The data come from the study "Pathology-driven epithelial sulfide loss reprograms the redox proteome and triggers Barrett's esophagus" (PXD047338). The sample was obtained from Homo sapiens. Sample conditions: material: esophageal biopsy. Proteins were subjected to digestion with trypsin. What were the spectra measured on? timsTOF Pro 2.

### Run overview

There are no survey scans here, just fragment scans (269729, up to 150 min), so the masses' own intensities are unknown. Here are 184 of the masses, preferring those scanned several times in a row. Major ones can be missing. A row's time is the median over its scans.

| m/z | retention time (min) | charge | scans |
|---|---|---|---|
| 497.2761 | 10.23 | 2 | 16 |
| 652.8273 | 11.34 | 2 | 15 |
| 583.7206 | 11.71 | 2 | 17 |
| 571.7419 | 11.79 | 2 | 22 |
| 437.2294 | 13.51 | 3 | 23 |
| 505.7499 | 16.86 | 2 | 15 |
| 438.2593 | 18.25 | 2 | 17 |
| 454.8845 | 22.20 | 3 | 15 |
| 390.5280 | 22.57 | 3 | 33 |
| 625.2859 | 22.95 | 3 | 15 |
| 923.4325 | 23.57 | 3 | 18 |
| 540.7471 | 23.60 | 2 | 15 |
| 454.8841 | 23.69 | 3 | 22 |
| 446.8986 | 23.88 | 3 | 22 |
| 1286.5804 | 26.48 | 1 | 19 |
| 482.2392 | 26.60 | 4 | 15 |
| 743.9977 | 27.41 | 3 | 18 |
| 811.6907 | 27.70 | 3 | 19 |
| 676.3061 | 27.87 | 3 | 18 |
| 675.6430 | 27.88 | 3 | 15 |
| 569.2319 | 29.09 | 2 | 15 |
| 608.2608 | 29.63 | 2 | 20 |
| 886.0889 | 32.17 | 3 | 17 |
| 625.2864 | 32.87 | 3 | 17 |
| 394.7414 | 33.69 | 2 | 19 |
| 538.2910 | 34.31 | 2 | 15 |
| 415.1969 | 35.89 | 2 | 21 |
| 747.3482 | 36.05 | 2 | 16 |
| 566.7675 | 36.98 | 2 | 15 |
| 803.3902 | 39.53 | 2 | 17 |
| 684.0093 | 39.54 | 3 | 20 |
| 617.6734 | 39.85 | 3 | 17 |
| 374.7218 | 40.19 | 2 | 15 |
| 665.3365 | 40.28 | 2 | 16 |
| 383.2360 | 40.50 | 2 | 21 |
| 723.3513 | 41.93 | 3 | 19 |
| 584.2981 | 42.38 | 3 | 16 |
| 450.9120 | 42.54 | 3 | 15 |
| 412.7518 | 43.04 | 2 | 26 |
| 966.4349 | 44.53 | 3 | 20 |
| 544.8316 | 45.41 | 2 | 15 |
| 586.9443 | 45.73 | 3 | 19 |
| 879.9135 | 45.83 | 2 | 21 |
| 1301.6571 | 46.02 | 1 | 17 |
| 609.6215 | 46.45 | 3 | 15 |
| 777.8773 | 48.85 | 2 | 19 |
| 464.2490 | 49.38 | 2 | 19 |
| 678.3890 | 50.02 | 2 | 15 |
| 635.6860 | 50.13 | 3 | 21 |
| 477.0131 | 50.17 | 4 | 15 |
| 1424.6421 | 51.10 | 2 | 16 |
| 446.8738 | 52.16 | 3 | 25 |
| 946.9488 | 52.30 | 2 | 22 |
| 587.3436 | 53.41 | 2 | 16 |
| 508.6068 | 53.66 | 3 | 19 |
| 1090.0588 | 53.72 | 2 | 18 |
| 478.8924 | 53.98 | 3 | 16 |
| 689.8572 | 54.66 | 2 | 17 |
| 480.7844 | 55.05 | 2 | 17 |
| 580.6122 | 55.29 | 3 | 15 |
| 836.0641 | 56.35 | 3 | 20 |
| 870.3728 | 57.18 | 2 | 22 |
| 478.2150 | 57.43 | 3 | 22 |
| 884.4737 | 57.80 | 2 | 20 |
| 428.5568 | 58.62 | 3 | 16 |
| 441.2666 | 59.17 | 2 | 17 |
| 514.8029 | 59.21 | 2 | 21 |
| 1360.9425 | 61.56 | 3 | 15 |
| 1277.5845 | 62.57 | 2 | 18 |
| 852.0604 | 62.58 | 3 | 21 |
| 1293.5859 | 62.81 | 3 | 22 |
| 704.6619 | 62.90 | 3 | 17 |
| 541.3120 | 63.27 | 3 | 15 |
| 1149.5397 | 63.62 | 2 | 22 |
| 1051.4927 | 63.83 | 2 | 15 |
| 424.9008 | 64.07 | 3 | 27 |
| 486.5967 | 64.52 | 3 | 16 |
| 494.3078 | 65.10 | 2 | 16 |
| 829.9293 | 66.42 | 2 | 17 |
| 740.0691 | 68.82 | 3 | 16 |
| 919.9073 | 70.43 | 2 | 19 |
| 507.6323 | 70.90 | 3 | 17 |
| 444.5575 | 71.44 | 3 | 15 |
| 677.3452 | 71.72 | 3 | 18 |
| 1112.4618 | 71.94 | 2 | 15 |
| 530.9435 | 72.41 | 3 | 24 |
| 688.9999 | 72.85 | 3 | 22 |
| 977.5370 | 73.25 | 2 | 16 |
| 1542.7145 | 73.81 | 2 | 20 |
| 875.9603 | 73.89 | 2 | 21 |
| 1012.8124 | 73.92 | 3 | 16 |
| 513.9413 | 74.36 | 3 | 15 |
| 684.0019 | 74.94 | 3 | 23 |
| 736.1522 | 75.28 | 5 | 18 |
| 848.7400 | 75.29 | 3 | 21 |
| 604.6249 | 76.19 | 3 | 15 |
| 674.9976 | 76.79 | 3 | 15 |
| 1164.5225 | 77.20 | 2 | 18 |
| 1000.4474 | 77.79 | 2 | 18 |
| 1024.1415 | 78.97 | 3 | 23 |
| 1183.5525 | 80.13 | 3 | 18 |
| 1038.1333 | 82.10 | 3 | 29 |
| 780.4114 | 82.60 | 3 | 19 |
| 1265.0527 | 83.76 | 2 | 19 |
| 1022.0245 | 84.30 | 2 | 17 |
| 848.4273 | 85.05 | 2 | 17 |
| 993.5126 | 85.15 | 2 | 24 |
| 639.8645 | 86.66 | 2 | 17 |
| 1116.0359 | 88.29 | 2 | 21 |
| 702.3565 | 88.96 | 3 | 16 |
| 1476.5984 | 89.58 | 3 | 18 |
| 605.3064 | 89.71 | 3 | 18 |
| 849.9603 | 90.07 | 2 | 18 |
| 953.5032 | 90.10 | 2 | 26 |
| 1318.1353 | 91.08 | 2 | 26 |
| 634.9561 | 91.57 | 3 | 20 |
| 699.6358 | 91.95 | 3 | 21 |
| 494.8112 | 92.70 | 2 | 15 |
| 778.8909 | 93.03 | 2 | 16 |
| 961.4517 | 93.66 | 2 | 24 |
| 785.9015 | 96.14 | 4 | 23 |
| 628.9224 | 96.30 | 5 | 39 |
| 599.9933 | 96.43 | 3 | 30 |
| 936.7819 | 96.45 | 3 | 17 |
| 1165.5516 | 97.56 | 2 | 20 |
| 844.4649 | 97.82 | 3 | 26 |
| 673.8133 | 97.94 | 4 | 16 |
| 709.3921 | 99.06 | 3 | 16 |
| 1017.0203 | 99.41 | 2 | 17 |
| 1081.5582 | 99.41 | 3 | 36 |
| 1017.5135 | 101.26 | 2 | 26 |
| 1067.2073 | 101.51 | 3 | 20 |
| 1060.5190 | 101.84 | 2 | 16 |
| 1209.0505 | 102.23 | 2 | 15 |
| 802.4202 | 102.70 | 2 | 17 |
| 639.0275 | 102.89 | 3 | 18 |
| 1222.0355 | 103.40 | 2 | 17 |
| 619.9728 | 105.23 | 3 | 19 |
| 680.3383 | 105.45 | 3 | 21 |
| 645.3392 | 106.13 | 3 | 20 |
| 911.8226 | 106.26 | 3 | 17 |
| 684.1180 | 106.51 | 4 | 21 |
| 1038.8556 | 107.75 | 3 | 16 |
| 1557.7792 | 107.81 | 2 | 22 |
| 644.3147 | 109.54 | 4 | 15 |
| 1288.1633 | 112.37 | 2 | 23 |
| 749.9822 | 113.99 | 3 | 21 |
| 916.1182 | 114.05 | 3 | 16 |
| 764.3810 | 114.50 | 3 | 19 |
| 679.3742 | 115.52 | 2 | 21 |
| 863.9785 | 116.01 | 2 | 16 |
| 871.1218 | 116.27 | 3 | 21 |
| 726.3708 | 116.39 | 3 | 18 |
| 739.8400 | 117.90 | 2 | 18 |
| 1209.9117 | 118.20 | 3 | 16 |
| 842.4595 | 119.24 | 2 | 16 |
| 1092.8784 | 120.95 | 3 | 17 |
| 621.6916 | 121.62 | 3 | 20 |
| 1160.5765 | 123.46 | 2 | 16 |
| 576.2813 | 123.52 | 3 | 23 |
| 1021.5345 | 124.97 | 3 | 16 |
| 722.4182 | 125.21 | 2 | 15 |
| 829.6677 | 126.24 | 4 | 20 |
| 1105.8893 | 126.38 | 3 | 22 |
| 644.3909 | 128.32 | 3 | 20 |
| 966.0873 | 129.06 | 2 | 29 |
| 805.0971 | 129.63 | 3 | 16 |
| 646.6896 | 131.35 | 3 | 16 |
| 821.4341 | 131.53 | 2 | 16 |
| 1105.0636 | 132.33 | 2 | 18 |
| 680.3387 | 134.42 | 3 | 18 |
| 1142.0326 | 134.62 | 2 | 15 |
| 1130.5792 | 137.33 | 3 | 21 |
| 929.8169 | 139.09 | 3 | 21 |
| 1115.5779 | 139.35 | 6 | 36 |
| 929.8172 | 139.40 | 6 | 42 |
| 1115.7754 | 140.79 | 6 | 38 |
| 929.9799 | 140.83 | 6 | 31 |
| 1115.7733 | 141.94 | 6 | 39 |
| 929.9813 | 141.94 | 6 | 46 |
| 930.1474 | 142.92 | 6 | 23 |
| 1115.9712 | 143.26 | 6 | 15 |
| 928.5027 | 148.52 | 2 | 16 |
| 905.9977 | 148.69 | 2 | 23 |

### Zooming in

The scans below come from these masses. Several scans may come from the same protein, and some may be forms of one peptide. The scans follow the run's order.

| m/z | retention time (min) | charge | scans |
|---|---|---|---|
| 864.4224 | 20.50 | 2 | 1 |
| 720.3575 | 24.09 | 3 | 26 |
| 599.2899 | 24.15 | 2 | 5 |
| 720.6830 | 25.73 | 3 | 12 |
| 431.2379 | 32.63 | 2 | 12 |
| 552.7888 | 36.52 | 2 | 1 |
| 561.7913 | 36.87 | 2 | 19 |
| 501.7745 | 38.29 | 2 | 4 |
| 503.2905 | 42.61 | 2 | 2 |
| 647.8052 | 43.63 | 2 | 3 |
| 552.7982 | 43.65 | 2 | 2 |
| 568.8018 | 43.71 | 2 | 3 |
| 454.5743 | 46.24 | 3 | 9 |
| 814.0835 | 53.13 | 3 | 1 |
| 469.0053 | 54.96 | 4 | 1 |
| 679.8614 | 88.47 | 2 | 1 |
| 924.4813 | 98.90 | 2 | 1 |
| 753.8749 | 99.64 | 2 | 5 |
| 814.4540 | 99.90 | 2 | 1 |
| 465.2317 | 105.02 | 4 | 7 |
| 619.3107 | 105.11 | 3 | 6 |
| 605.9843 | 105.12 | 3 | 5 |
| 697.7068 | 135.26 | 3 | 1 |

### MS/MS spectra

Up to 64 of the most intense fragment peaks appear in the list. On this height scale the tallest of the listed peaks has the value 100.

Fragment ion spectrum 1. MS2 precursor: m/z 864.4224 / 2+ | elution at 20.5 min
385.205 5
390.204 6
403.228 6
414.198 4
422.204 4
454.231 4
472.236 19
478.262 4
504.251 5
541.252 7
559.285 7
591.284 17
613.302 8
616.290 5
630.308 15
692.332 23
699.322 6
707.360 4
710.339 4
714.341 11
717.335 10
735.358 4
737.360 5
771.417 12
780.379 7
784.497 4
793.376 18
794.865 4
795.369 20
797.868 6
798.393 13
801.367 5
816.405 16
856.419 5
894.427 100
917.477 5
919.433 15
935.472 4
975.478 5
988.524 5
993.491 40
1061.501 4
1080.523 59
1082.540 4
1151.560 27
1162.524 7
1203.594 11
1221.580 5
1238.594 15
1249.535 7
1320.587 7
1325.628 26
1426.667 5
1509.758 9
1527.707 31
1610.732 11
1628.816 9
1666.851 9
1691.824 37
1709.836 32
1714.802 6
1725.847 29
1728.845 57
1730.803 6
Top candidate: VTTTSSASVTTTSNASGR
Probability: 99%
Other contenders: none
Annotation:
385.205 5 b4-H2O
390.204 6 y4
403.228 6 none
414.198 4 none
422.204 4 none
454.231 4 none
472.236 19 b5-H2O
478.262 4 none
504.251 5 y5
541.252 7 none
559.285 7 none
591.284 17 y6
613.302 8 none
616.290 5 none
630.308 15 b7-H2O
692.332 23 y7
699.322 6 none
707.360 4 a8
710.339 4 none
714.341 11 none
717.335 10 b8-H2O
735.358 4 b8
737.360 5 none
771.417 12 none
780.379 7 none
784.497 4 none
793.376 18 y8
794.865 4 none
795.369 20 none
797.868 6 none
798.393 13 none
801.367 5 none
816.405 16 b9-H2O
856.419 5 none
894.427 100 y9
917.477 5 none
919.433 15 none
935.472 4 b10
975.478 5 y10-H2O
988.524 5 none
993.491 40 y10
1061.501 4 none
1080.523 59 y11
1082.540 4 none
1151.560 27 y12
1162.524 7 none
1203.594 11 none
1221.580 5 y13-NH3
1238.594 15 y13
1249.535 7 none
1320.587 7 none
1325.628 26 y14
1426.667 5 y15
1509.758 9 none
1527.707 31 y16
1610.732 11 none
1628.816 9 none
1666.851 9 none
1691.824 37 none
1709.836 32 none
1714.802 6 none
1725.847 29 none
1728.845 57 none
1730.803 6 none

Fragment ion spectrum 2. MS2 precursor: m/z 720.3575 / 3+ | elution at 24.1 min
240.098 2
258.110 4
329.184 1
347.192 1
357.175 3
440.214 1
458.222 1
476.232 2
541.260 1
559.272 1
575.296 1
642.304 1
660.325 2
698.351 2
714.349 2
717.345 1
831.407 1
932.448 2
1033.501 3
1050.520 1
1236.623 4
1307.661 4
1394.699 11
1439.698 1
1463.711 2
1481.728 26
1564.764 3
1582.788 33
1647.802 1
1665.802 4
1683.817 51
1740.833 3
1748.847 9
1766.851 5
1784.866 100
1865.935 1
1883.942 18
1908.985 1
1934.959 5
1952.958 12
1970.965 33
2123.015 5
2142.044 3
Top candidate: STSVTTTSSASVTTTSNASGRR
Probability: 99%
Other contenders: none
Annotation:
240.098 2 none
258.110 4 b3-H2O
329.184 1 none
347.192 1 none
357.175 3 b4-H2O
440.214 1 none
458.222 1 b5-H2O
476.232 2 b5
541.260 1 none
559.272 1 b6-H2O
575.296 1 y11 2+
642.304 1 none
660.325 2 b7-H2O
698.351 2 none
714.349 2 parent-H2O 3+
717.345 1 none
831.407 1 y8-NH3
932.448 2 y9-NH3
1033.501 3 y10-NH3
1050.520 1 y10
1236.623 4 y12
1307.661 4 y13
1394.699 11 y14
1439.698 1 none
1463.711 2 y15-H2O
1481.728 26 y15
1564.764 3 y16-H2O
1582.788 33 y16
1647.802 1 none
1665.802 4 y17-H2O
1683.817 51 y17
1740.833 3 none
1748.847 9 none
1766.851 5 y18-H2O
1784.866 100 y18
1865.935 1 y19-H2O
1883.942 18 y19
1908.985 1 none
1934.959 5 none
1952.958 12 y20-H2O
1970.965 33 y20
2123.015 5 none
2142.044 3 none

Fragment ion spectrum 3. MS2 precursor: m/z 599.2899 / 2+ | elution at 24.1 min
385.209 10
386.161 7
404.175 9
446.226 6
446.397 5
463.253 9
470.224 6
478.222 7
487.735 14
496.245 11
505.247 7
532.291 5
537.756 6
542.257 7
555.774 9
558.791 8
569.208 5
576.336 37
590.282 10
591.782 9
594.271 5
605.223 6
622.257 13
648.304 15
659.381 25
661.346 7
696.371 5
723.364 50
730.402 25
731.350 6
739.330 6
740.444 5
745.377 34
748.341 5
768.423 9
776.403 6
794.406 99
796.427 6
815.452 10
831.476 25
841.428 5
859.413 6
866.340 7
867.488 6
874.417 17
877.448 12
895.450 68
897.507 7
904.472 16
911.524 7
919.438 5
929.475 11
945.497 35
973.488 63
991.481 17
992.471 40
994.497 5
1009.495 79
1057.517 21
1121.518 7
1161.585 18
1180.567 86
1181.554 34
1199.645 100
Top candidate: STNTAM[Oxidation]IQTSK
Probability: 99%
Other contenders: none
Annotation:
385.209 10 none
386.161 7 b4-H2O
404.175 9 b4
446.226 6 y4-NH3
446.397 5 none
463.253 9 y4
470.224 6 none
478.222 7 none
487.735 14 none
496.245 11 y9-H2O 2+
505.247 7 y9 2+
532.291 5 none
537.756 6 none
542.257 7 none
555.774 9 y10 2+
558.791 8 none
569.208 5 none
576.336 37 y5
590.282 10 parent-H2O 2+
591.782 9 none
594.271 5 none
605.223 6 b6-NH3
622.257 13 b6
648.304 15 none
659.381 25 none
661.346 7 none
696.371 5 none
723.364 50 y6
730.402 25 y7-CH4SO
731.350 6 none
739.330 6 none
740.444 5 none
745.377 34 none
748.341 5 none
768.423 9 none
776.403 6 y7-H2O
794.406 99 y7
796.427 6 none
815.452 10 none
831.476 25 none
841.428 5 none
859.413 6 none
866.340 7 none
867.488 6 none
874.417 17 none
877.448 12 y8-H2O
895.450 68 y8
897.507 7 none
904.472 16 none
911.524 7 none
919.438 5 none
929.475 11 none
945.497 35 y9-CH4SO
973.488 63 none
991.481 17 y9-H2O
992.471 40 y9-NH3
994.497 5 none
1009.495 79 y9
1057.517 21 none
1121.518 7 none
1161.585 18 none
1180.567 86 none
1181.554 34 none
1199.645 100 none

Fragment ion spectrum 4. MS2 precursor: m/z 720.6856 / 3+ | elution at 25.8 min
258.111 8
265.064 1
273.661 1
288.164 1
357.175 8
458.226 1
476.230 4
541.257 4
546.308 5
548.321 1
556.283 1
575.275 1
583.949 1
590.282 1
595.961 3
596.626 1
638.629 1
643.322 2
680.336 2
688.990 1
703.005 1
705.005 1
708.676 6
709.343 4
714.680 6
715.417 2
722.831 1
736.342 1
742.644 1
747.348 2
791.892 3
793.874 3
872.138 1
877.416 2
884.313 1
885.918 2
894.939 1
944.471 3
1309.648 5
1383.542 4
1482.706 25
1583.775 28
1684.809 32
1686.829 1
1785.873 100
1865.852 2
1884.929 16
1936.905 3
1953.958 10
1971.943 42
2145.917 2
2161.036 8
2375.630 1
Top candidate: STSVTTTSSASVTTTSNASGRR selected as M+1
Probability: 40%
Other contenders: STSVTTTSSASVTTTSN[Deamidated]ASGRR [15%]
Deamidation and a 13C precursor both add about 1 Da.
Annotation, assuming the first:
258.111 8 b3-H2O
265.064 1 none
273.661 1 y5 2+
288.164 1 none
357.175 8 b4-H2O
458.226 1 b5-H2O
476.230 4 b5
541.257 4 none
546.308 5 y5
548.321 1 none
556.283 1 none
575.275 1 none
583.949 1 none
590.282 1 none
595.961 3 none
596.626 1 none
638.629 1 none
643.322 2 y6-NH3
680.336 2 none
688.990 1 none
703.005 1 none
705.005 1 none
708.676 6 none
709.343 4 none
714.680 6 parent-NH3 3+
715.417 2 none
722.831 1 none
736.342 1 none
742.644 1 none
747.348 2 b8-H2O
791.892 3 y16 2+
793.874 3 none
872.138 1 none
877.416 2 none
884.313 1 none
885.918 2 none
894.939 1 none
944.471 3 none
1309.648 5 none
1383.542 4 none
1482.706 25 none
1583.775 28 none
1684.809 32 b18
1686.829 1 none
1785.873 100 none
1865.852 2 none
1884.929 16 none
1936.905 3 none
1953.958 10 y20-NH3
1971.943 42 none
2145.917 2 none
2161.036 8 none
2375.630 1 none

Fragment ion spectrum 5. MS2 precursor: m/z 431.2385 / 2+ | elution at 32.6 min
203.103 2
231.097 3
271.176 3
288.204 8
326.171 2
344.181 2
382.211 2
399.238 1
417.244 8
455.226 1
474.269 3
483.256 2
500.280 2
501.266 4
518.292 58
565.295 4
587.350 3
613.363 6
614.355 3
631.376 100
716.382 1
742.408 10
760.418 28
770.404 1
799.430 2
Top candidate: TEITELR
Probability: 99%
Other contenders: none
Annotation:
203.103 2 a2
231.097 3 b2
271.176 3 y2-NH3
288.204 8 y2
326.171 2 b3-H2O
344.181 2 b3
382.211 2 none
399.238 1 y3-H2O
417.244 8 y3
455.226 1 none
474.269 3 none
483.256 2 none
500.280 2 y4-H2O
501.266 4 y4-NH3
518.292 58 y4
565.295 4 none
587.350 3 none
613.363 6 y5-H2O
614.355 3 y5-NH3
631.376 100 y5
716.382 1 none
742.408 10 y6-H2O
760.418 28 y6
770.404 1 none
799.430 2 none

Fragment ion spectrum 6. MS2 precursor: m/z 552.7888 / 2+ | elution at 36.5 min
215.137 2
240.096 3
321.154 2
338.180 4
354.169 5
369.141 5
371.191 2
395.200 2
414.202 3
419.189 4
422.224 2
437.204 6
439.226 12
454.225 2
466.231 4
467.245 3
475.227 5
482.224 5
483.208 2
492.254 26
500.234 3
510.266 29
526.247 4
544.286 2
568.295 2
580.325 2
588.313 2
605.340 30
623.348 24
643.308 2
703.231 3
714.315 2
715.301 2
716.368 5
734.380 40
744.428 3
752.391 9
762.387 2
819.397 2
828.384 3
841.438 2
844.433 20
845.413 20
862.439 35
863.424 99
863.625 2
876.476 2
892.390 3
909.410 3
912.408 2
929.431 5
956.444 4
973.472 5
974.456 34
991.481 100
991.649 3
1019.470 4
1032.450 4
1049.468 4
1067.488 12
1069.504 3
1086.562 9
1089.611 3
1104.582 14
Top candidate: LEQEIAT[Dehydrated]YR
Probability: 50%
Other contenders: none
Annotation:
215.137 2 a2
240.096 3 none
321.154 2 y2-NH3
338.180 4 y2
354.169 5 none
369.141 5 none
371.191 2 b3
395.200 2 none
414.202 3 none
419.189 4 none
422.224 2 none
437.204 6 none
439.226 12 none
454.225 2 none
466.231 4 none
467.245 3 none
475.227 5 y4-NH3
482.224 5 b4-H2O
483.208 2 b4-NH3
492.254 26 y4
500.234 3 b4
510.266 29 none
526.247 4 none
544.286 2 none
568.295 2 none
580.325 2 none
588.313 2 y5-NH3
605.340 30 y5
623.348 24 none
643.308 2 none
703.231 3 none
714.315 2 none
715.301 2 none
716.368 5 y6-H2O
734.380 40 y6
744.428 3 none
752.391 9 none
762.387 2 none
819.397 2 none
828.384 3 none
841.438 2 none
844.433 20 y7-H2O
845.413 20 y7-NH3
862.439 35 y7
863.424 99 none
863.625 2 none
876.476 2 none
892.390 3 none
909.410 3 none
912.408 2 none
929.431 5 none
956.444 4 none
973.472 5 y8-H2O
974.456 34 y8-NH3
991.481 100 y8
991.649 3 none
1019.470 4 none
1032.450 4 none
1049.468 4 none
1067.488 12 none
1069.504 3 none
1086.562 9 none
1089.611 3 none
1104.582 14 none

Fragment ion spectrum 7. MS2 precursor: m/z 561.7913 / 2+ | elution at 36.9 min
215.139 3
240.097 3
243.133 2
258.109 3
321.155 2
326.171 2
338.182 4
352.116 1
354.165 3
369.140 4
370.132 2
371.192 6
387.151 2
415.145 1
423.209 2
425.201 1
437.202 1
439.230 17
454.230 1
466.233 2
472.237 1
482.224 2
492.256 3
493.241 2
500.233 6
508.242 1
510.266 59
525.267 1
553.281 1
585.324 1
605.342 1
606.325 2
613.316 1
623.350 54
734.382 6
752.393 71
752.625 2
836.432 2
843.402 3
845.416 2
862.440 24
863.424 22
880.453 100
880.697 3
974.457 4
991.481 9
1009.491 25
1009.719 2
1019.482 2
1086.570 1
Top candidate: LEQEIATYR
Probability: 99%
Other contenders: none
Annotation:
215.139 3 a2
240.097 3 internal EQ-H2O
243.133 2 b2
258.109 3 internal EQ
321.155 2 y2-NH3
326.171 2 none
338.182 4 y2
352.116 1 none
354.165 3 b3-NH3
369.140 4 internal EQE-H2O
370.132 2 none
371.192 6 b3
387.151 2 internal EQE
415.145 1 none
423.209 2 none
425.201 1 none
437.202 1 none
439.230 17 y3
454.230 1 none
466.233 2 none
472.237 1 a4
482.224 2 b4-H2O
492.256 3 y4-H2O
493.241 2 y4-NH3
500.233 6 b4
508.242 1 none
510.266 59 y4
525.267 1 none
553.281 1 parent-NH3 2+
585.324 1 a5
605.342 1 y5-H2O
606.325 2 y5-NH3
613.316 1 b5
623.350 54 y5
734.382 6 y6-H2O
752.393 71 y6
752.625 2 none
836.432 2 none
843.402 3 none
845.416 2 none
862.440 24 y7-H2O
863.424 22 y7-NH3
880.453 100 y7
880.697 3 none
974.457 4 none
991.481 9 y8-H2O
1009.491 25 y8
1009.719 2 none
1019.482 2 none
1086.570 1 none

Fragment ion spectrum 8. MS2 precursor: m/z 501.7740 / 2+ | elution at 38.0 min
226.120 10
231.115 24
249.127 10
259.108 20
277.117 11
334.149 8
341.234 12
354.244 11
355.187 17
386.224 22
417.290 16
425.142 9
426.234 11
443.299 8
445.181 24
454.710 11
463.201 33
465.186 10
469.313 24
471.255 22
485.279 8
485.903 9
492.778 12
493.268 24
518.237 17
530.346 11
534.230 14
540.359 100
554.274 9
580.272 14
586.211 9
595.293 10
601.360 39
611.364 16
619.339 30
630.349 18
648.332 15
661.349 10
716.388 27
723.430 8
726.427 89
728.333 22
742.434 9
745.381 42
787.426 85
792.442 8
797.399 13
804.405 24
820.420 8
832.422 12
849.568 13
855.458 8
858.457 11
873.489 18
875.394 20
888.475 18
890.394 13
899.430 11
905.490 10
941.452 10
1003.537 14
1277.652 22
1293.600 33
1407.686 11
Top candidate: EFWAKPKP
Probability: 98%
Other contenders: none
Annotation:
226.120 10 none
231.115 24 none
249.127 10 a2
259.108 20 b2-H2O
277.117 11 b2
334.149 8 none
341.234 12 none
354.244 11 none
355.187 17 none
386.224 22 none
417.290 16 none
425.142 9 none
426.234 11 none
443.299 8 none
445.181 24 b3-H2O
454.710 11 none
463.201 33 b3
465.186 10 none
469.313 24 y4
471.255 22 none
485.279 8 none
485.903 9 none
492.778 12 parent-H2O 2+
493.268 24 parent-NH3 2+
518.237 17 none
530.346 11 none
534.230 14 b4
540.359 100 y5
554.274 9 none
580.272 14 none
586.211 9 none
595.293 10 none
601.360 39 none
611.364 16 none
619.339 30 none
630.349 18 none
648.332 15 none
661.349 10 none
716.388 27 none
723.430 8 none
726.427 89 y6
728.333 22 none
742.434 9 none
745.381 42 none
787.426 85 none
792.442 8 none
797.399 13 none
804.405 24 none
820.420 8 none
832.422 12 none
849.568 13 none
855.458 8 none
858.457 11 none
873.489 18 y7
875.394 20 none
888.475 18 none
890.394 13 none
899.430 11 none
905.490 10 none
941.452 10 none
1003.537 14 none
1277.652 22 none
1293.600 33 none
1407.686 11 none

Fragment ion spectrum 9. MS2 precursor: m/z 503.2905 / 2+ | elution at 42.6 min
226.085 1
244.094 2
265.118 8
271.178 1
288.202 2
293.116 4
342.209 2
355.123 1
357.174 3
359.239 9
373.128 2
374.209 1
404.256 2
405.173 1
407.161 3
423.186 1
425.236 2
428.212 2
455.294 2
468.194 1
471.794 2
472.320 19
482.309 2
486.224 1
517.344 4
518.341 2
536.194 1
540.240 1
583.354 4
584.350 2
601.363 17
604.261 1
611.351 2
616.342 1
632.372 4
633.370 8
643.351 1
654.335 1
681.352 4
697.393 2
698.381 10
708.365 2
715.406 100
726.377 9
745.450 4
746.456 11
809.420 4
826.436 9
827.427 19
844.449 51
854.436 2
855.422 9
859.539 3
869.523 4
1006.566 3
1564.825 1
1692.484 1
Top candidate: M[Oxidation]LLDIKTR
Probability: 90%
Other contenders: none
Annotation:
226.085 1 none
244.094 2 none
265.118 8 none
271.178 1 none
288.202 2 none
293.116 4 none
342.209 2 none
355.123 1 none
357.174 3 none
359.239 9 none
373.128 2 none
374.209 1 b3
404.256 2 y3
405.173 1 none
407.161 3 none
423.186 1 none
425.236 2 b4-CH4SO
428.212 2 none
455.294 2 none
468.194 1 none
471.794 2 none
472.320 19 none
482.309 2 none
486.224 1 none
517.344 4 y4
518.341 2 none
536.194 1 none
540.240 1 none
583.354 4 none
584.350 2 none
601.363 17 none
604.261 1 none
611.351 2 none
616.342 1 none
632.372 4 y5
633.370 8 none
643.351 1 none
654.335 1 none
681.352 4 none
697.393 2 none
698.381 10 none
708.365 2 none
715.406 100 none
726.377 9 none
745.450 4 y6
746.456 11 none
809.420 4 none
826.436 9 none
827.427 19 none
844.449 51 none
854.436 2 none
855.422 9 none
859.539 3 none
869.523 4 none
1006.566 3 none
1564.825 1 none
1692.484 1 none
Likely also present: YENELALR/2 at m/z 504.26, with y2 (288.202), y3 (359.239), y4 (472.320), b4 (536.194), y5 (601.363), y6 (715.406), y7 (844.449)

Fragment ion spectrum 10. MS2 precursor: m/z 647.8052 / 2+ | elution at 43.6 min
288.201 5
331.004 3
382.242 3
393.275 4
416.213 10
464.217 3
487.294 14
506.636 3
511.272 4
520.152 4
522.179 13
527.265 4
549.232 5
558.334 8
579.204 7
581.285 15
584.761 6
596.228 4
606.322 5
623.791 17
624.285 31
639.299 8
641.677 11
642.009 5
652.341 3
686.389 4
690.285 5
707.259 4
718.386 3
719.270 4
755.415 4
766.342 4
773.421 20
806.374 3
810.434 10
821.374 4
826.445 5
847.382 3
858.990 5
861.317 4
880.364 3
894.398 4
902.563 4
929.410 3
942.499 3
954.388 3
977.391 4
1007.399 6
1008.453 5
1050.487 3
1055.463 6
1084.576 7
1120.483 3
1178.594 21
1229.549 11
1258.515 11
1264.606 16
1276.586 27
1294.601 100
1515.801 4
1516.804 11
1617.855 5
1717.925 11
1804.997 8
Top candidate: M[Oxidation]SEASGNLNSLR
Probability: 90%
Other contenders: none
Annotation:
288.201 5 y2
331.004 3 none
382.242 3 none
393.275 4 none
416.213 10 none
464.217 3 none
487.294 14 none
506.636 3 none
511.272 4 none
520.152 4 none
522.179 13 b5
527.265 4 none
549.232 5 none
558.334 8 none
579.204 7 b6
581.285 15 none
584.761 6 none
596.228 4 none
606.322 5 none
623.791 17 none
624.285 31 none
639.299 8 none
641.677 11 none
642.009 5 none
652.341 3 none
686.389 4 none
690.285 5 none
707.259 4 none
718.386 3 none
719.270 4 none
755.415 4 y7-H2O
766.342 4 none
773.421 20 y7
806.374 3 none
810.434 10 none
821.374 4 none
826.445 5 none
847.382 3 none
858.990 5 none
861.317 4 none
880.364 3 none
894.398 4 none
902.563 4 none
929.410 3 none
942.499 3 none
954.388 3 none
977.391 4 none
1007.399 6 b10
1008.453 5 none
1050.487 3 none
1055.463 6 none
1084.576 7 none
1120.483 3 b11
1178.594 21 none
1229.549 11 none
1258.515 11 none
1264.606 16 none
1276.586 27 none
1294.601 100 parent
1515.801 4 none
1516.804 11 none
1617.855 5 none
1717.925 11 none
1804.997 8 none

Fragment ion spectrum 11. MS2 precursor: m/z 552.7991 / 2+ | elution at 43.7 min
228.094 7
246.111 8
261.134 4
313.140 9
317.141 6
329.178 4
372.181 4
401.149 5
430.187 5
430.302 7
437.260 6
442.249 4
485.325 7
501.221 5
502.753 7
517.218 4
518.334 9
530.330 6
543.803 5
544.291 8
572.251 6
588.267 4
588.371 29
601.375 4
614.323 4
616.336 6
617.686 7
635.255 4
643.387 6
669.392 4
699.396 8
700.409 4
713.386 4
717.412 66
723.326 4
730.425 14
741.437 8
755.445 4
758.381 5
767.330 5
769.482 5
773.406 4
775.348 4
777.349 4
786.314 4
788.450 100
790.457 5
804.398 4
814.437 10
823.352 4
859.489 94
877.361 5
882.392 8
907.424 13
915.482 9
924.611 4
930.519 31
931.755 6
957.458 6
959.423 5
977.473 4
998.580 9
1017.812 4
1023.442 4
Top candidate: SSAAAEASAVLK
Probability: 99%
Other contenders: none
Annotation:
228.094 7 b3-H2O
246.111 8 b3
261.134 4 none
313.140 9 none
317.141 6 b4
329.178 4 none
372.181 4 none
401.149 5 none
430.187 5 none
430.302 7 y4
437.260 6 none
442.249 4 none
485.325 7 none
501.221 5 none
502.753 7 none
517.218 4 b6
518.334 9 none
530.330 6 none
543.803 5 parent-H2O 2+
544.291 8 parent-NH3 2+
572.251 6 none
588.267 4 b7
588.371 29 y6
601.375 4 none
614.323 4 none
616.336 6 none
617.686 7 none
635.255 4 none
643.387 6 none
669.392 4 none
699.396 8 y7-H2O
700.409 4 none
713.386 4 none
717.412 66 y7
723.326 4 none
730.425 14 none
741.437 8 none
755.445 4 none
758.381 5 none
767.330 5 none
769.482 5 none
773.406 4 none
775.348 4 none
777.349 4 none
786.314 4 none
788.450 100 y8
790.457 5 none
804.398 4 none
814.437 10 none
823.352 4 none
859.489 94 y9
877.361 5 none
882.392 8 none
907.424 13 none
915.482 9 none
924.611 4 none
930.519 31 y10
931.755 6 none
957.458 6 none
959.423 5 none
977.473 4 none
998.580 9 none
1017.812 4 none
1023.442 4 none

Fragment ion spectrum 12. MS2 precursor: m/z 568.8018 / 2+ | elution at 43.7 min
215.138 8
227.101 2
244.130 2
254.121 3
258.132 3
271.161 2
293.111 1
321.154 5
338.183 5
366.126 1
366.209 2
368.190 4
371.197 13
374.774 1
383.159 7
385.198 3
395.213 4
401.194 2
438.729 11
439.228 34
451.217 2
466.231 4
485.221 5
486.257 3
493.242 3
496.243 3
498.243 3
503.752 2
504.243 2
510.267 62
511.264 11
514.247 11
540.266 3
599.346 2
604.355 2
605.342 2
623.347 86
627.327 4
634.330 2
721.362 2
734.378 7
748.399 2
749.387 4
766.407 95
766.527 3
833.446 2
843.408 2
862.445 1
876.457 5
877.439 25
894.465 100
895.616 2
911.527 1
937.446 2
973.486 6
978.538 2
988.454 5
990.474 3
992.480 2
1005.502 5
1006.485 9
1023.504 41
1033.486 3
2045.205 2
Compared with scan 7, this peptide measures about 14.02 Da heavier. Shared peaks include scan 7's b3, y2, y3, y4 and y5. Shifted by that mass: that scan's b4 to 514.247, b5 to 627.327, y6 to 766.407, y7 to 894.465, y8 to 1023.504.
Top candidate: LEQE[Methyl]IATYR
Probability: 90%
Other contenders: none
Annotation:
215.138 8 a2
227.101 2 none
244.130 2 none
254.121 3 none
258.132 3 none
271.161 2 none
293.111 1 none
321.154 5 y2-NH3
338.183 5 y2
366.126 1 none
366.209 2 none
368.190 4 none
371.197 13 b3
374.774 1 none
383.159 7 none
385.198 3 none
395.213 4 none
401.194 2 none
438.729 11 y7-H2O 2+
439.228 34 y3
451.217 2 none
466.231 4 none
485.221 5 none
486.257 3 a4
493.242 3 y4-NH3
496.243 3 b4-H2O
498.243 3 none
503.752 2 y8-NH3 2+
504.243 2 none
510.267 62 y4
511.264 11 none
514.247 11 b4
540.266 3 none
599.346 2 none
604.355 2 none
605.342 2 y5-H2O
623.347 86 y5
627.327 4 b5
634.330 2 none
721.362 2 none
734.378 7 none
748.399 2 y6-H2O
749.387 4 y6-NH3
766.407 95 y6
766.527 3 none
833.446 2 none
843.408 2 none
862.445 1 none
876.457 5 y7-H2O
877.439 25 y7-NH3
894.465 100 y7
895.616 2 none
911.527 1 none
937.446 2 none
973.486 6 none
978.538 2 none
988.454 5 none
990.474 3 none
992.480 2 none
1005.502 5 y8-H2O
1006.485 9 y8-NH3
1023.504 41 y8
1033.486 3 none
2045.205 2 none

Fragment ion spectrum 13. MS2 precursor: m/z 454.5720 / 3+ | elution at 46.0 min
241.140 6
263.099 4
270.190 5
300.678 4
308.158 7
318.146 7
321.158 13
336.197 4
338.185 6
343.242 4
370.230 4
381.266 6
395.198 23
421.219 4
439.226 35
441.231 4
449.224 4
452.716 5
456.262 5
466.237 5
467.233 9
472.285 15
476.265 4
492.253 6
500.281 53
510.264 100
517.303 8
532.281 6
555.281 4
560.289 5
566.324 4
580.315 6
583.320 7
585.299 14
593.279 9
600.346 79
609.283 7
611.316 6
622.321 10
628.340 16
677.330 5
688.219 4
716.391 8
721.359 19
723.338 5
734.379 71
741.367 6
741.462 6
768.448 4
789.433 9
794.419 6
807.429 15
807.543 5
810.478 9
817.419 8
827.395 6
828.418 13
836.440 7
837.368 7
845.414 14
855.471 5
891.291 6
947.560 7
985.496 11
Against scan 7, the neutral mass is about 239.13 Da heavier. Recurring here: scan 7's y2, y3 and y4.
Top candidate: TRLEQE[Dehydrated]IATYR
Probability: 90%
Other contenders: none
Annotation:
241.140 6 none
263.099 4 none
270.190 5 internal RL
300.678 4 none
308.158 7 none
318.146 7 none
321.158 13 y2-NH3
336.197 4 none
338.185 6 y2
343.242 4 a3
370.230 4 none
381.266 6 none
395.198 23 none
421.219 4 y3-H2O
439.226 35 y3
441.231 4 none
449.224 4 none
452.716 5 none
456.262 5 none
466.237 5 none
467.233 9 none
472.285 15 a4
476.265 4 none
492.253 6 y4-H2O
500.281 53 b4
510.264 100 y4
517.303 8 none
532.281 6 none
555.281 4 none
560.289 5 none
566.324 4 none
580.315 6 none
583.320 7 none
585.299 14 b10-H2O 2+
593.279 9 none
600.346 79 a5
609.283 7 none
611.316 6 b5-NH3
622.321 10 y10-NH3 2+
628.340 16 b5
677.330 5 none
688.219 4 none
716.391 8 none
721.359 19 b6-H2O
723.338 5 none
734.379 71 y6
741.367 6 none
741.462 6 none
768.448 4 none
789.433 9 none
794.419 6 none
807.429 15 none
807.543 5 none
810.478 9 none
817.419 8 none
827.395 6 none
828.418 13 none
836.440 7 none
837.368 7 none
845.414 14 y7-NH3
855.471 5 none
891.291 6 none
947.560 7 none
985.496 11 none

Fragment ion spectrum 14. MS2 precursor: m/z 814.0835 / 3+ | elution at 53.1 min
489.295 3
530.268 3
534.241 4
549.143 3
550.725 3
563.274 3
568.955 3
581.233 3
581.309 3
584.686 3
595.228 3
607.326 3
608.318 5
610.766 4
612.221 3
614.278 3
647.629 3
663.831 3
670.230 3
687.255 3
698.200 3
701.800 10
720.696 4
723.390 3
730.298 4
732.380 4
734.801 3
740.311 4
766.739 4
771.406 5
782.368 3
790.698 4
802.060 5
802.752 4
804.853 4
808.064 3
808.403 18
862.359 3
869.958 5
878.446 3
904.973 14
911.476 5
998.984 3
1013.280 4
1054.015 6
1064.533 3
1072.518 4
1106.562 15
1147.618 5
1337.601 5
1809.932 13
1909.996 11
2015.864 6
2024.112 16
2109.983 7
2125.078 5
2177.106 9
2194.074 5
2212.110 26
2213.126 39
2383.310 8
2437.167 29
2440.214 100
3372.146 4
Top candidate: EVSTNTAM[Dioxidation]IQTSKTEITELRR
Probability: 35%
Other contenders: none
Annotation:
489.295 3 none
530.268 3 none
534.241 4 none
549.143 3 none
550.725 3 none
563.274 3 none
568.955 3 none
581.233 3 none
581.309 3 none
584.686 3 none
595.228 3 none
607.326 3 none
608.318 5 none
610.766 4 none
612.221 3 none
614.278 3 b6-H2O
647.629 3 none
663.831 3 none
670.230 3 none
687.255 3 none
698.200 3 none
701.800 10 none
720.696 4 none
723.390 3 none
730.298 4 none
732.380 4 none
734.801 3 none
740.311 4 none
766.739 4 none
771.406 5 none
782.368 3 none
790.698 4 none
802.060 5 none
802.752 4 none
804.853 4 none
808.064 3 parent-H2O 3+
808.403 18 parent-NH3 3+
862.359 3 none
869.958 5 none
878.446 3 none
904.973 14 y15 2+
911.476 5 none
998.984 3 b18 2+
1013.280 4 none
1054.015 6 none
1064.533 3 none
1072.518 4 none
1106.562 15 y19 2+
1147.618 5 none
1337.601 5 none
1809.932 13 none
1909.996 11 y16
2015.864 6 none
2024.112 16 none
2109.983 7 b19
2125.078 5 y18
2177.106 9 none
2194.074 5 y19-H2O
2212.110 26 y19
2213.126 39 y19 isotope
2383.310 8 none
2437.167 29 none
2440.214 100 parent
3372.146 4 none

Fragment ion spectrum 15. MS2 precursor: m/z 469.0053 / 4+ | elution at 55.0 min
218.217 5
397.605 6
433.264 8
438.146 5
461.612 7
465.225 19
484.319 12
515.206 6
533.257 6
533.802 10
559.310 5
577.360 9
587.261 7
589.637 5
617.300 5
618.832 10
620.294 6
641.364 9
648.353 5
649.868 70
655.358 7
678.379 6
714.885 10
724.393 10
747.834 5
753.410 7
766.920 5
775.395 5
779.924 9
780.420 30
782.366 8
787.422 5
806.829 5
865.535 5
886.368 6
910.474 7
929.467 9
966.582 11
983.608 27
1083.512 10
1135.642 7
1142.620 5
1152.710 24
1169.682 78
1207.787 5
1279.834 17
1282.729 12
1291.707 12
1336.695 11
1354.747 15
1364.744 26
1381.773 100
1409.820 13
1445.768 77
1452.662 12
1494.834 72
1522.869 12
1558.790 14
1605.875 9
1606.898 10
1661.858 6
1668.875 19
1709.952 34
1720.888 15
Top candidate: VSQLM[Oxidation]EWTNKRPVIR
Probability: 99%
Other contenders: none
Annotation:
218.217 5 none
397.605 6 none
433.264 8 y7-NH3 2+
438.146 5 none
461.612 7 none
465.225 19 none
484.319 12 y4
515.206 6 none
533.257 6 none
533.802 10 none
559.310 5 none
577.360 9 none
587.261 7 none
589.637 5 none
617.300 5 b10 2+
618.832 10 none
620.294 6 none
641.364 9 y10-NH3 2+
648.353 5 none
649.868 70 y10 2+
655.358 7 none
678.379 6 none
714.885 10 y11-NH3 2+
724.393 10 none
747.834 5 none
753.410 7 none
766.920 5 none
775.395 5 none
779.924 9 y12 2+
780.420 30 none
782.366 8 none
787.422 5 none
806.829 5 none
865.535 5 y7-NH3
886.368 6 none
910.474 7 none
929.467 9 none
966.582 11 y8-NH3
983.608 27 y8
1083.512 10 none
1135.642 7 none
1142.620 5 none
1152.710 24 none
1169.682 78 y9
1207.787 5 none
1279.834 17 none
1282.729 12 none
1291.707 12 none
1336.695 11 none
1354.747 15 none
1364.744 26 none
1381.773 100 y11-CH4SO
1409.820 13 none
1445.768 77 y11
1452.662 12 none
1494.834 72 none
1522.869 12 none
1558.790 14 none
1605.875 9 none
1606.898 10 none
1661.858 6 none
1668.875 19 y13-H2O
1709.952 34 none
1720.888 15 none

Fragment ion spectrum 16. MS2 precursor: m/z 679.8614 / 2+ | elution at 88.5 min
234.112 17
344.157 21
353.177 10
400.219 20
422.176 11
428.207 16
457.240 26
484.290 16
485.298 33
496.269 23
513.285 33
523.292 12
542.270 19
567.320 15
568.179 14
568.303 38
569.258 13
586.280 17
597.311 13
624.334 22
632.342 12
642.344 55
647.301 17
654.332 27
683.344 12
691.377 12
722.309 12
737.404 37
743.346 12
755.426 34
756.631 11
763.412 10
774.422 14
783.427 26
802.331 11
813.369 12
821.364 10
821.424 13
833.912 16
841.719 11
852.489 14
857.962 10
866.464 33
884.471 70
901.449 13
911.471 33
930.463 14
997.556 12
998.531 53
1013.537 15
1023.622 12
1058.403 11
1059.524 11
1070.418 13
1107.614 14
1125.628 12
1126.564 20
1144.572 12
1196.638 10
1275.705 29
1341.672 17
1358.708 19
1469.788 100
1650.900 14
Top candidate: TLQGLEIELQSQ
Probability: 50%
Other contenders: TIQGLEIELQSQ [50%]
I/L variants: identical fragment masses.
Annotation, assuming the first:
234.112 17 y2
344.157 21 y3-H2O
353.177 10 none
400.219 20 b4
422.176 11 none
428.207 16 none
457.240 26 y4-H2O
484.290 16 none
485.298 33 none
496.269 23 b5-NH3
513.285 33 none
523.292 12 none
542.270 19 none
567.320 15 none
568.179 14 none
568.303 38 none
569.258 13 none
586.280 17 y5-H2O
597.311 13 none
624.334 22 b6-H2O
632.342 12 none
642.344 55 b6
647.301 17 none
654.332 27 none
683.344 12 none
691.377 12 none
722.309 12 none
737.404 37 none
743.346 12 none
755.426 34 b7
756.631 11 none
763.412 10 none
774.422 14 none
783.427 26 none
802.331 11 none
813.369 12 none
821.364 10 none
821.424 13 none
833.912 16 none
841.719 11 none
852.489 14 none
857.962 10 none
866.464 33 b8-H2O
884.471 70 b8
901.449 13 none
911.471 33 none
930.463 14 none
997.556 12 b9
998.531 53 y9-H2O
1013.537 15 none
1023.622 12 none
1058.403 11 none
1059.524 11 none
1070.418 13 none
1107.614 14 b10-H2O
1125.628 12 b10
1126.564 20 y10-H2O
1144.572 12 y10
1196.638 10 none
1275.705 29 none
1341.672 17 none
1358.708 19 parent
1469.788 100 none
1650.900 14 none

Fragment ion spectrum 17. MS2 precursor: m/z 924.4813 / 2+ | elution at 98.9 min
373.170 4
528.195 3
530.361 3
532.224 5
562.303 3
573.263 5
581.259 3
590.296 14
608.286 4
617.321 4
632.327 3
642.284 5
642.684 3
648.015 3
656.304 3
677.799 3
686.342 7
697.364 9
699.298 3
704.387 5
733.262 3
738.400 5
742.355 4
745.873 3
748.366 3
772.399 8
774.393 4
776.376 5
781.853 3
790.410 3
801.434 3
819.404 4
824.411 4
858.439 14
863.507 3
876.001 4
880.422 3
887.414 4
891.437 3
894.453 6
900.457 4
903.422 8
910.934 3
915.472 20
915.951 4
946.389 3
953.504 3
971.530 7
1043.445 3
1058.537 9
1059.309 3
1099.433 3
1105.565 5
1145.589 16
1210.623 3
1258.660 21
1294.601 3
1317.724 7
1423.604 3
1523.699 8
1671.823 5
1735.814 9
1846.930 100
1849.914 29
Top candidate: ISQNFLSSINEEITPR
Probability: 90%
Other contenders: none
Annotation:
373.170 4 none
528.195 3 none
530.361 3 none
532.224 5 none
562.303 3 a5
573.263 5 b5-NH3
581.259 3 none
590.296 14 b5
608.286 4 none
617.321 4 none
632.327 3 none
642.284 5 none
642.684 3 none
648.015 3 none
656.304 3 none
677.799 3 none
686.342 7 b6-NH3
697.364 9 none
699.298 3 none
704.387 5 none
733.262 3 none
738.400 5 none
742.355 4 none
745.873 3 none
748.366 3 none
772.399 8 b7-H2O
774.393 4 none
776.376 5 none
781.853 3 none
790.410 3 b7
801.434 3 none
819.404 4 none
824.411 4 y14 2+
858.439 14 y7
863.507 3 none
876.001 4 none
880.422 3 none
887.414 4 none
891.437 3 none
894.453 6 none
900.457 4 none
903.422 8 none
910.934 3 none
915.472 20 parent-H2O 2+
915.951 4 parent-NH3 2+
946.389 3 none
953.504 3 y8-H2O
971.530 7 y8
1043.445 3 none
1058.537 9 y9
1059.309 3 none
1099.433 3 none
1105.565 5 none
1145.589 16 y10
1210.623 3 none
1258.660 21 y11
1294.601 3 none
1317.724 7 none
1423.604 3 none
1523.699 8 none
1671.823 5 none
1735.814 9 none
1846.930 100 none
1849.914 29 none

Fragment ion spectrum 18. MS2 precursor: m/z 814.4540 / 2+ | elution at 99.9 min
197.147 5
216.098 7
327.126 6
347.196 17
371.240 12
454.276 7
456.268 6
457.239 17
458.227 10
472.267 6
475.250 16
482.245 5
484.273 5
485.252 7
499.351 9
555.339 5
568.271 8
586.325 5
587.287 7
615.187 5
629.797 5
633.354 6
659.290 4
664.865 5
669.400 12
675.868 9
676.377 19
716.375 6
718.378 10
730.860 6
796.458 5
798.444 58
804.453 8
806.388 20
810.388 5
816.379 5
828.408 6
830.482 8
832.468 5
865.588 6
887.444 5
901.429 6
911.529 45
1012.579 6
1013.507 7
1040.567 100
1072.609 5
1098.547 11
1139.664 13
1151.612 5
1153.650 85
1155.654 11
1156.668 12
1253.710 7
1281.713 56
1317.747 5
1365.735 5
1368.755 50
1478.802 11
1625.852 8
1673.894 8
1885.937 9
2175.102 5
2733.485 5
Top candidate: RTLQGLEIELQSQL
Probability: 50%
Other contenders: RTIQGLEIELQSQL [50%]
I/L variants: identical fragment masses.
Annotation, assuming the first:
197.147 5 none
216.098 7 internal QS
327.126 6 none
347.196 17 y3
371.240 12 b3
454.276 7 none
456.268 6 b8 2+
457.239 17 y4-H2O
458.227 10 y4-NH3
472.267 6 none
475.250 16 y4
482.245 5 none
484.273 5 internal IELQ
485.252 7 none
499.351 9 none
555.339 5 none
568.271 8 none
586.325 5 none
587.287 7 none
615.187 5 none
629.797 5 none
633.354 6 none
659.290 4 none
664.865 5 none
669.400 12 b6
675.868 9 b12-H2O 2+
676.377 19 none
716.375 6 none
718.378 10 none
730.860 6 none
796.458 5 none
798.444 58 b7
804.453 8 none
806.388 20 none
810.388 5 none
816.379 5 none
828.408 6 none
830.482 8 none
832.468 5 none
865.588 6 none
887.444 5 none
901.429 6 none
911.529 45 b8
1012.579 6 a9
1013.507 7 none
1040.567 100 b9
1072.609 5 none
1098.547 11 none
1139.664 13 none
1151.612 5 none
1153.650 85 b10
1155.654 11 none
1156.668 12 none
1253.710 7 a11
1281.713 56 b11
1317.747 5 none
1365.735 5 none
1368.755 50 b12
1478.802 11 b13-H2O
1625.852 8 none
1673.894 8 none
1885.937 9 none
2175.102 5 none
2733.485 5 none

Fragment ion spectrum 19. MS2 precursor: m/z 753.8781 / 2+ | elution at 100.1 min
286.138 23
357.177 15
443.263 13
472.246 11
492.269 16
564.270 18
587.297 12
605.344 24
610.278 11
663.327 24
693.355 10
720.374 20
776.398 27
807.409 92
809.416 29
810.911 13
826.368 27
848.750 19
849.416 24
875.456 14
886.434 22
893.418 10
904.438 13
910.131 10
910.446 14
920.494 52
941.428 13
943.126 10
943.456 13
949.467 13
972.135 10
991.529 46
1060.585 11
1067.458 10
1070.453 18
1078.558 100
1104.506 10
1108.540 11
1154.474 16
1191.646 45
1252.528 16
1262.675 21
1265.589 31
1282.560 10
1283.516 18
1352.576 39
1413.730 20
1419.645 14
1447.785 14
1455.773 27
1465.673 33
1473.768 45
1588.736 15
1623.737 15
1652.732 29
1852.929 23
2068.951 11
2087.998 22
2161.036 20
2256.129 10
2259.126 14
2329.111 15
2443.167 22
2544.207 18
Top candidate: no peptide assigned
Part of the spectrum fits: VADALTNAVAHVDDM[Oxidation]PNALSALSDLHAHK/4 at m/z 753.87, with b3 (286.138), b4 (357.177), y4 (492.269), y6 (720.374), y7 (807.409), y8 (920.494), y9 (991.529), y10 (1078.558), y11 (1191.646)

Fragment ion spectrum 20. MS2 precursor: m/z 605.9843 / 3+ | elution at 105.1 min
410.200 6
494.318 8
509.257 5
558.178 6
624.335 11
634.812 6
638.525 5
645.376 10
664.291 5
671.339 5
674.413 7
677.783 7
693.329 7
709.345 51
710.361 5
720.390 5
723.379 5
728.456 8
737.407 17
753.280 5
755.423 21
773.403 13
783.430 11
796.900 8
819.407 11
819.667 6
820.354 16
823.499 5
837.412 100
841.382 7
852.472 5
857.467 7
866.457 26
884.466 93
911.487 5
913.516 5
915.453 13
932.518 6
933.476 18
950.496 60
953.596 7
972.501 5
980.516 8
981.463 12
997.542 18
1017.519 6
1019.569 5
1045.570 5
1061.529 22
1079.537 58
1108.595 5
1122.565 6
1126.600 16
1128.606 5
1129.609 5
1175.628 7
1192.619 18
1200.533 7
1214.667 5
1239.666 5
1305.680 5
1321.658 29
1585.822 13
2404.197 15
Top candidate: T[Dehydrated]LQGLEIELQSQLSM[Oxidation]K
Probability: 30%
Other contenders: none
Annotation:
410.200 6 y7-H2O 2+
494.318 8 none
509.257 5 none
558.178 6 none
624.335 11 b6
634.812 6 none
638.525 5 none
645.376 10 none
664.291 5 none
671.339 5 none
674.413 7 none
677.783 7 none
693.329 7 none
709.345 51 y6
710.361 5 none
720.390 5 b7-NH3
723.379 5 none
728.456 8 none
737.407 17 b7
753.280 5 none
755.423 21 none
773.403 13 none
783.430 11 none
796.900 8 none
819.407 11 y7-H2O
819.667 6 none
820.354 16 none
823.499 5 none
837.412 100 y7
841.382 7 none
852.472 5 none
857.467 7 none
866.457 26 b8
884.466 93 none
911.487 5 none
913.516 5 none
915.453 13 none
932.518 6 none
933.476 18 y8-NH3
950.496 60 y8
953.596 7 none
972.501 5 none
980.516 8 none
981.463 12 none
997.542 18 none
1017.519 6 none
1019.569 5 none
1045.570 5 none
1061.529 22 y9-H2O
1079.537 58 y9
1108.595 5 none
1122.565 6 none
1126.600 16 none
1128.606 5 none
1129.609 5 none
1175.628 7 none
1192.619 18 y10
1200.533 7 none
1214.667 5 none
1239.666 5 none
1305.680 5 b12-NH3
1321.658 29 y11
1585.822 13 none
2404.197 15 none

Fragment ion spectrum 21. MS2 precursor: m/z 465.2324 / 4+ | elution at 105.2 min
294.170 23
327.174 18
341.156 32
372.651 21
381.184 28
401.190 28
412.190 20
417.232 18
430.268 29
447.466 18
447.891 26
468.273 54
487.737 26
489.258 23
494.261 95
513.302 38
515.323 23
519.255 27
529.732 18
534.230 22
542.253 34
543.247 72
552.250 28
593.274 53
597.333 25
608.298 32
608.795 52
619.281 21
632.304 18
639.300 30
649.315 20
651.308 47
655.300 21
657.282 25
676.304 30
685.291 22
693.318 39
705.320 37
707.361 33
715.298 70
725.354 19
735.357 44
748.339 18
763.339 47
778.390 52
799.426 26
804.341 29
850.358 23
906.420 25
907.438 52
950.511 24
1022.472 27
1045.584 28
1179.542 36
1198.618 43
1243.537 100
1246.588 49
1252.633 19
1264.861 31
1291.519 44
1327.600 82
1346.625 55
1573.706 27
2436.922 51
Top candidate: TLQGLEIELQSQLSM[Oxidation]K plus an aluminium ion in place of three protons (+23.958 Da), site not determined
Probability: 20%
Other contenders: TIQGLEIELQSQLSM[Oxidation]K plus an aluminium ion in place of three protons (+23.958 Da), site not determined [20%]
I/L variants: identical fragment masses.
Annotation, assuming the first:
294.170 23 none
327.174 18 none
341.156 32 none
372.651 21 none
381.184 28 y3
401.190 28 none
412.190 20 none
417.232 18 none
430.268 29 y4-CH4SO
447.466 18 none
447.891 26 none
468.273 54 none
487.737 26 none
489.258 23 none
494.261 95 y4
513.302 38 b5
515.323 23 none
519.255 27 none
529.732 18 none
534.230 22 none
542.253 34 none
543.247 72 y9-H2O 2+
552.250 28 y9 2+
593.274 53 none
597.333 25 none
608.298 32 none
608.795 52 y10 2+
619.281 21 none
632.304 18 none
639.300 30 none
649.315 20 none
651.308 47 none
655.300 21 none
657.282 25 none
676.304 30 none
685.291 22 none
693.318 39 none
705.320 37 none
707.361 33 none
715.298 70 none
725.354 19 none
735.357 44 none
748.339 18 none
763.339 47 none
778.390 52 none
799.426 26 none
804.341 29 none
850.358 23 none
906.420 25 none
907.438 52 none
950.511 24 y8
1022.472 27 none
1045.584 28 none
1179.542 36 none
1198.618 43 none
1243.537 100 none
1246.588 49 none
1252.633 19 none
1264.861 31 none
1291.519 44 none
1327.600 82 y11-H2O
1346.625 55 none
1573.706 27 none
2436.922 51 none

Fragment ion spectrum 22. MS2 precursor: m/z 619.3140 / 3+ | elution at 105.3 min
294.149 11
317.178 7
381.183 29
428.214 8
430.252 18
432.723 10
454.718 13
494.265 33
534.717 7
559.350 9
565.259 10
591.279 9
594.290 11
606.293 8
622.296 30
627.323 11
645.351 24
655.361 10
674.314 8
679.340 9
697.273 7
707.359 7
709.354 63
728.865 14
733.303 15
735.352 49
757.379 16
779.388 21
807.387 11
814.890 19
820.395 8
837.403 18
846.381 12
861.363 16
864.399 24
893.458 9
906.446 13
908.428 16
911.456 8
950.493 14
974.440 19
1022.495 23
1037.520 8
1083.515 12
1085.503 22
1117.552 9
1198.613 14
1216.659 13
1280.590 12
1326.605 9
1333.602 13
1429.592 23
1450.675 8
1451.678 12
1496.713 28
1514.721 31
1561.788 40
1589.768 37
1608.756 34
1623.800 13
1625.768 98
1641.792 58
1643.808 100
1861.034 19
Top candidate: TLQGLEIELQSQLSM[Oxidation]K + a sodium ion in place of a proton (+21.982 Da) (site open)
Probability: 45%
Other contenders: TIQGLEIELQSQLSM[Oxidation]K with a sodium ion in place of a proton (+21.982 Da) (unlocalised) [45%]
I/L variants: identical fragment masses.
Annotation, assuming the first:
294.149 11 y2
317.178 7 y3-CH4SO
381.183 29 y3
428.214 8 internal QGLE
430.252 18 none
432.723 10 none
454.718 13 none
494.265 33 y4
534.717 7 none
559.350 9 none
565.259 10 none
591.279 9 none
594.290 11 none
606.293 8 none
622.296 30 none
627.323 11 none
645.351 24 y6-CH4SO
655.361 10 none
674.314 8 none
679.340 9 none
697.273 7 none
707.359 7 none
709.354 63 y6
728.865 14 y12 2+
733.303 15 none
735.352 49 none
757.379 16 y13 2+
779.388 21 none
807.387 11 none
814.890 19 none
820.395 8 y7-NH3
837.403 18 y7
846.381 12 none
861.363 16 none
864.399 24 none
893.458 9 none
906.446 13 b8
908.428 16 none
911.456 8 none
950.493 14 y8
974.440 19 none
1022.495 23 none
1037.520 8 y9-CH4SO
1083.515 12 y9-H2O
1085.503 22 none
1117.552 9 none
1198.613 14 none
1216.659 13 none
1280.590 12 none
1326.605 9 y11-NH3
1333.602 13 none
1429.592 23 none
1450.675 8 none
1451.678 12 none
1496.713 28 y13-NH3
1514.721 31 none
1561.788 40 none
1589.768 37 none
1608.756 34 none
1623.800 13 y14-H2O
1625.768 98 none
1641.792 58 y14
1643.808 100 none
1861.034 19 none

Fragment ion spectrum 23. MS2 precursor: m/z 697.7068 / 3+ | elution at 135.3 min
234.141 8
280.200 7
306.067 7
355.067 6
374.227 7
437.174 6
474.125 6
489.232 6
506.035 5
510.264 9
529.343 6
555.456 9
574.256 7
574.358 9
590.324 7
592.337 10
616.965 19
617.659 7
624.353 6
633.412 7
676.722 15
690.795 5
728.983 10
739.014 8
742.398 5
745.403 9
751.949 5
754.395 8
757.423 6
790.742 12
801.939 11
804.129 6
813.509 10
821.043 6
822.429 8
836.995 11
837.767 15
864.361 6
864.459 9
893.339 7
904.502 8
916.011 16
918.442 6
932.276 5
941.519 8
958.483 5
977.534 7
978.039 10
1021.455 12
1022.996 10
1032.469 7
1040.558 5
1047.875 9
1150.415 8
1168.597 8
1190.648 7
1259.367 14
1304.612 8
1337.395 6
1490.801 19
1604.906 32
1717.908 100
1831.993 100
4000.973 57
Top candidate: M[Oxidation]LLDIKT[Dehydrated]RLEQEIATYR
Probability: 15%
Other contenders: M[Oxidation]LLDIKTRLE[Dehydrated]QEIATYR [10%]; M[Oxidation]LLDIKTRLEQE[Dehydrated]IATYR [10%]
The peaks do not settle the modification site.
Annotation, assuming the first:
234.141 8 none
280.200 7 none
306.067 7 none
355.067 6 none
374.227 7 none
437.174 6 none
474.125 6 none
489.232 6 b4
506.035 5 none
510.264 9 y4
529.343 6 none
555.456 9 none
574.256 7 none
574.358 9 none
590.324 7 none
592.337 10 none
616.965 19 none
617.659 7 none
624.353 6 none
633.412 7 none
676.722 15 none
690.795 5 none
728.983 10 none
739.014 8 none
742.398 5 none
745.403 9 y12 2+
751.949 5 none
754.395 8 none
757.423 6 none
790.742 12 none
801.939 11 y13 2+
804.129 6 none
813.509 10 none
821.043 6 none
822.429 8 none
836.995 11 none
837.767 15 none
864.361 6 none
864.459 9 none
893.339 7 none
904.502 8 none
916.011 16 y15 2+
918.442 6 none
932.276 5 none
941.519 8 none
958.483 5 none
977.534 7 none
978.039 10 none
1021.455 12 none
1022.996 10 none
1032.469 7 none
1040.558 5 none
1047.875 9 none
1150.415 8 none
1168.597 8 none
1190.648 7 none
1259.367 14 none
1304.612 8 none
1337.395 6 none
1490.801 19 none
1604.906 32 none
1717.908 100 y14
1831.993 100 none
4000.973 57 none

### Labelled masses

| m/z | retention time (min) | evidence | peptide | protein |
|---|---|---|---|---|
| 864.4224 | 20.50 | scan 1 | VTTTSSASVTTTSNASGR | KRT13 (or a close relative), a contaminant |
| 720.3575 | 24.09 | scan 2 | STSVTTTSSASVTTTSNASGRR | KRT13 (or a close relative), a contaminant |
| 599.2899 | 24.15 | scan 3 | STNTAM[Oxidation]IQTSK | KRT13 (or a close relative), a contaminant |
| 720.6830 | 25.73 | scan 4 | STSVTTTSSASVTTTSNASGRR selected as M+1 (only a guess) | KRT13 (or a close relative), a contaminant, if the peptide is right |
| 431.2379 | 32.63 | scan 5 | TEITELR | KRT13 (or a close relative), a contaminant |
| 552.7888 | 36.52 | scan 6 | LEQEIAT[Dehydrated]YR (uncertain) | KRT13 (or a close relative), a contaminant, if the peptide is right |
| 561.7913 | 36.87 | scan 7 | LEQEIATYR | KRT13 (or a close relative), a contaminant |
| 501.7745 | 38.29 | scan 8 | EFWAKPKP | HIGD1A |
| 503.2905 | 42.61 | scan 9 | M[Oxidation]LLDIKTR | KRT13 (or a close relative), a contaminant |
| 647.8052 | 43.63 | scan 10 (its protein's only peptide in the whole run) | M[Oxidation]SEASGNLNSLR | RTL5 (rests on one peptide) |
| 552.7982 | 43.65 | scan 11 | SSAAAEASAVLK | GPT2 |
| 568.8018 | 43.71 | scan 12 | LEQE[Methyl]IATYR | KRT13 (or a close relative), a contaminant |
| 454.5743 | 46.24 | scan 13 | TRLEQE[Dehydrated]IATYR | KRT13 (or a close relative), a contaminant |
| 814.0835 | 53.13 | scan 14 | EVSTNTAM[Dioxidation]IQTSKTEITELRR (only a guess) | KRT13 (or a close relative), a contaminant, if the peptide is right |
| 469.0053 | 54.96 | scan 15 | VSQLM[Oxidation]EWTNKRPVIR | MAGT1 |
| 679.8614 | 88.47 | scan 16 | TLQGLEIELQSQ (I or L uncertain) | KRT13 (or a close relative), a contaminant |
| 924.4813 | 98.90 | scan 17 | ISQNFLSSINEEITPR | BCR |
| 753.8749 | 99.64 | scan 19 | unknown | - |
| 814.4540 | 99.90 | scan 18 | RTLQGLEIELQSQL (I or L uncertain) | KRT13 (or a close relative), a contaminant |
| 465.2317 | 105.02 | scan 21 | TLQGLEIELQSQLSM[Oxidation]K with an aluminium ion in place of three protons (+23.958 Da); the site is not settled (only a guess) | KRT13 (or a close relative), a contaminant, if the peptide is right |
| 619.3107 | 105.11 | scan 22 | TLQGLEIELQSQLSM[Oxidation]K + a sodium ion in place of a proton (+21.982 Da) (site open) (I or L uncertain) | KRT13 (or a close relative), a contaminant |
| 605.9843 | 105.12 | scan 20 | T[Dehydrated]LQGLEIELQSQLSM[Oxidation]K (only a guess) | KRT13 (or a close relative), a contaminant, if the peptide is right |
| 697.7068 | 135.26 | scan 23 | M[Oxidation]LLDIKT[Dehydrated]RLEQEIATYR (only a guess) | KRT13 (or a close relative), a contaminant, if the peptide is right |

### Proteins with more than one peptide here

- Scans 1, 2, 3, 5, 7, 9, 12, 13, 16, 18 and 22: 10 peptides of Keratin, type I cytoskeletal 13 (KRT13, P13646), a common contaminant. These scans cover residues 308-342, 390-406 and 430-451 of its 458 residues. 6 of the peptides could also come from a close relative. Scans 4, 6, 14, 20, 21 and 23 may belong here too.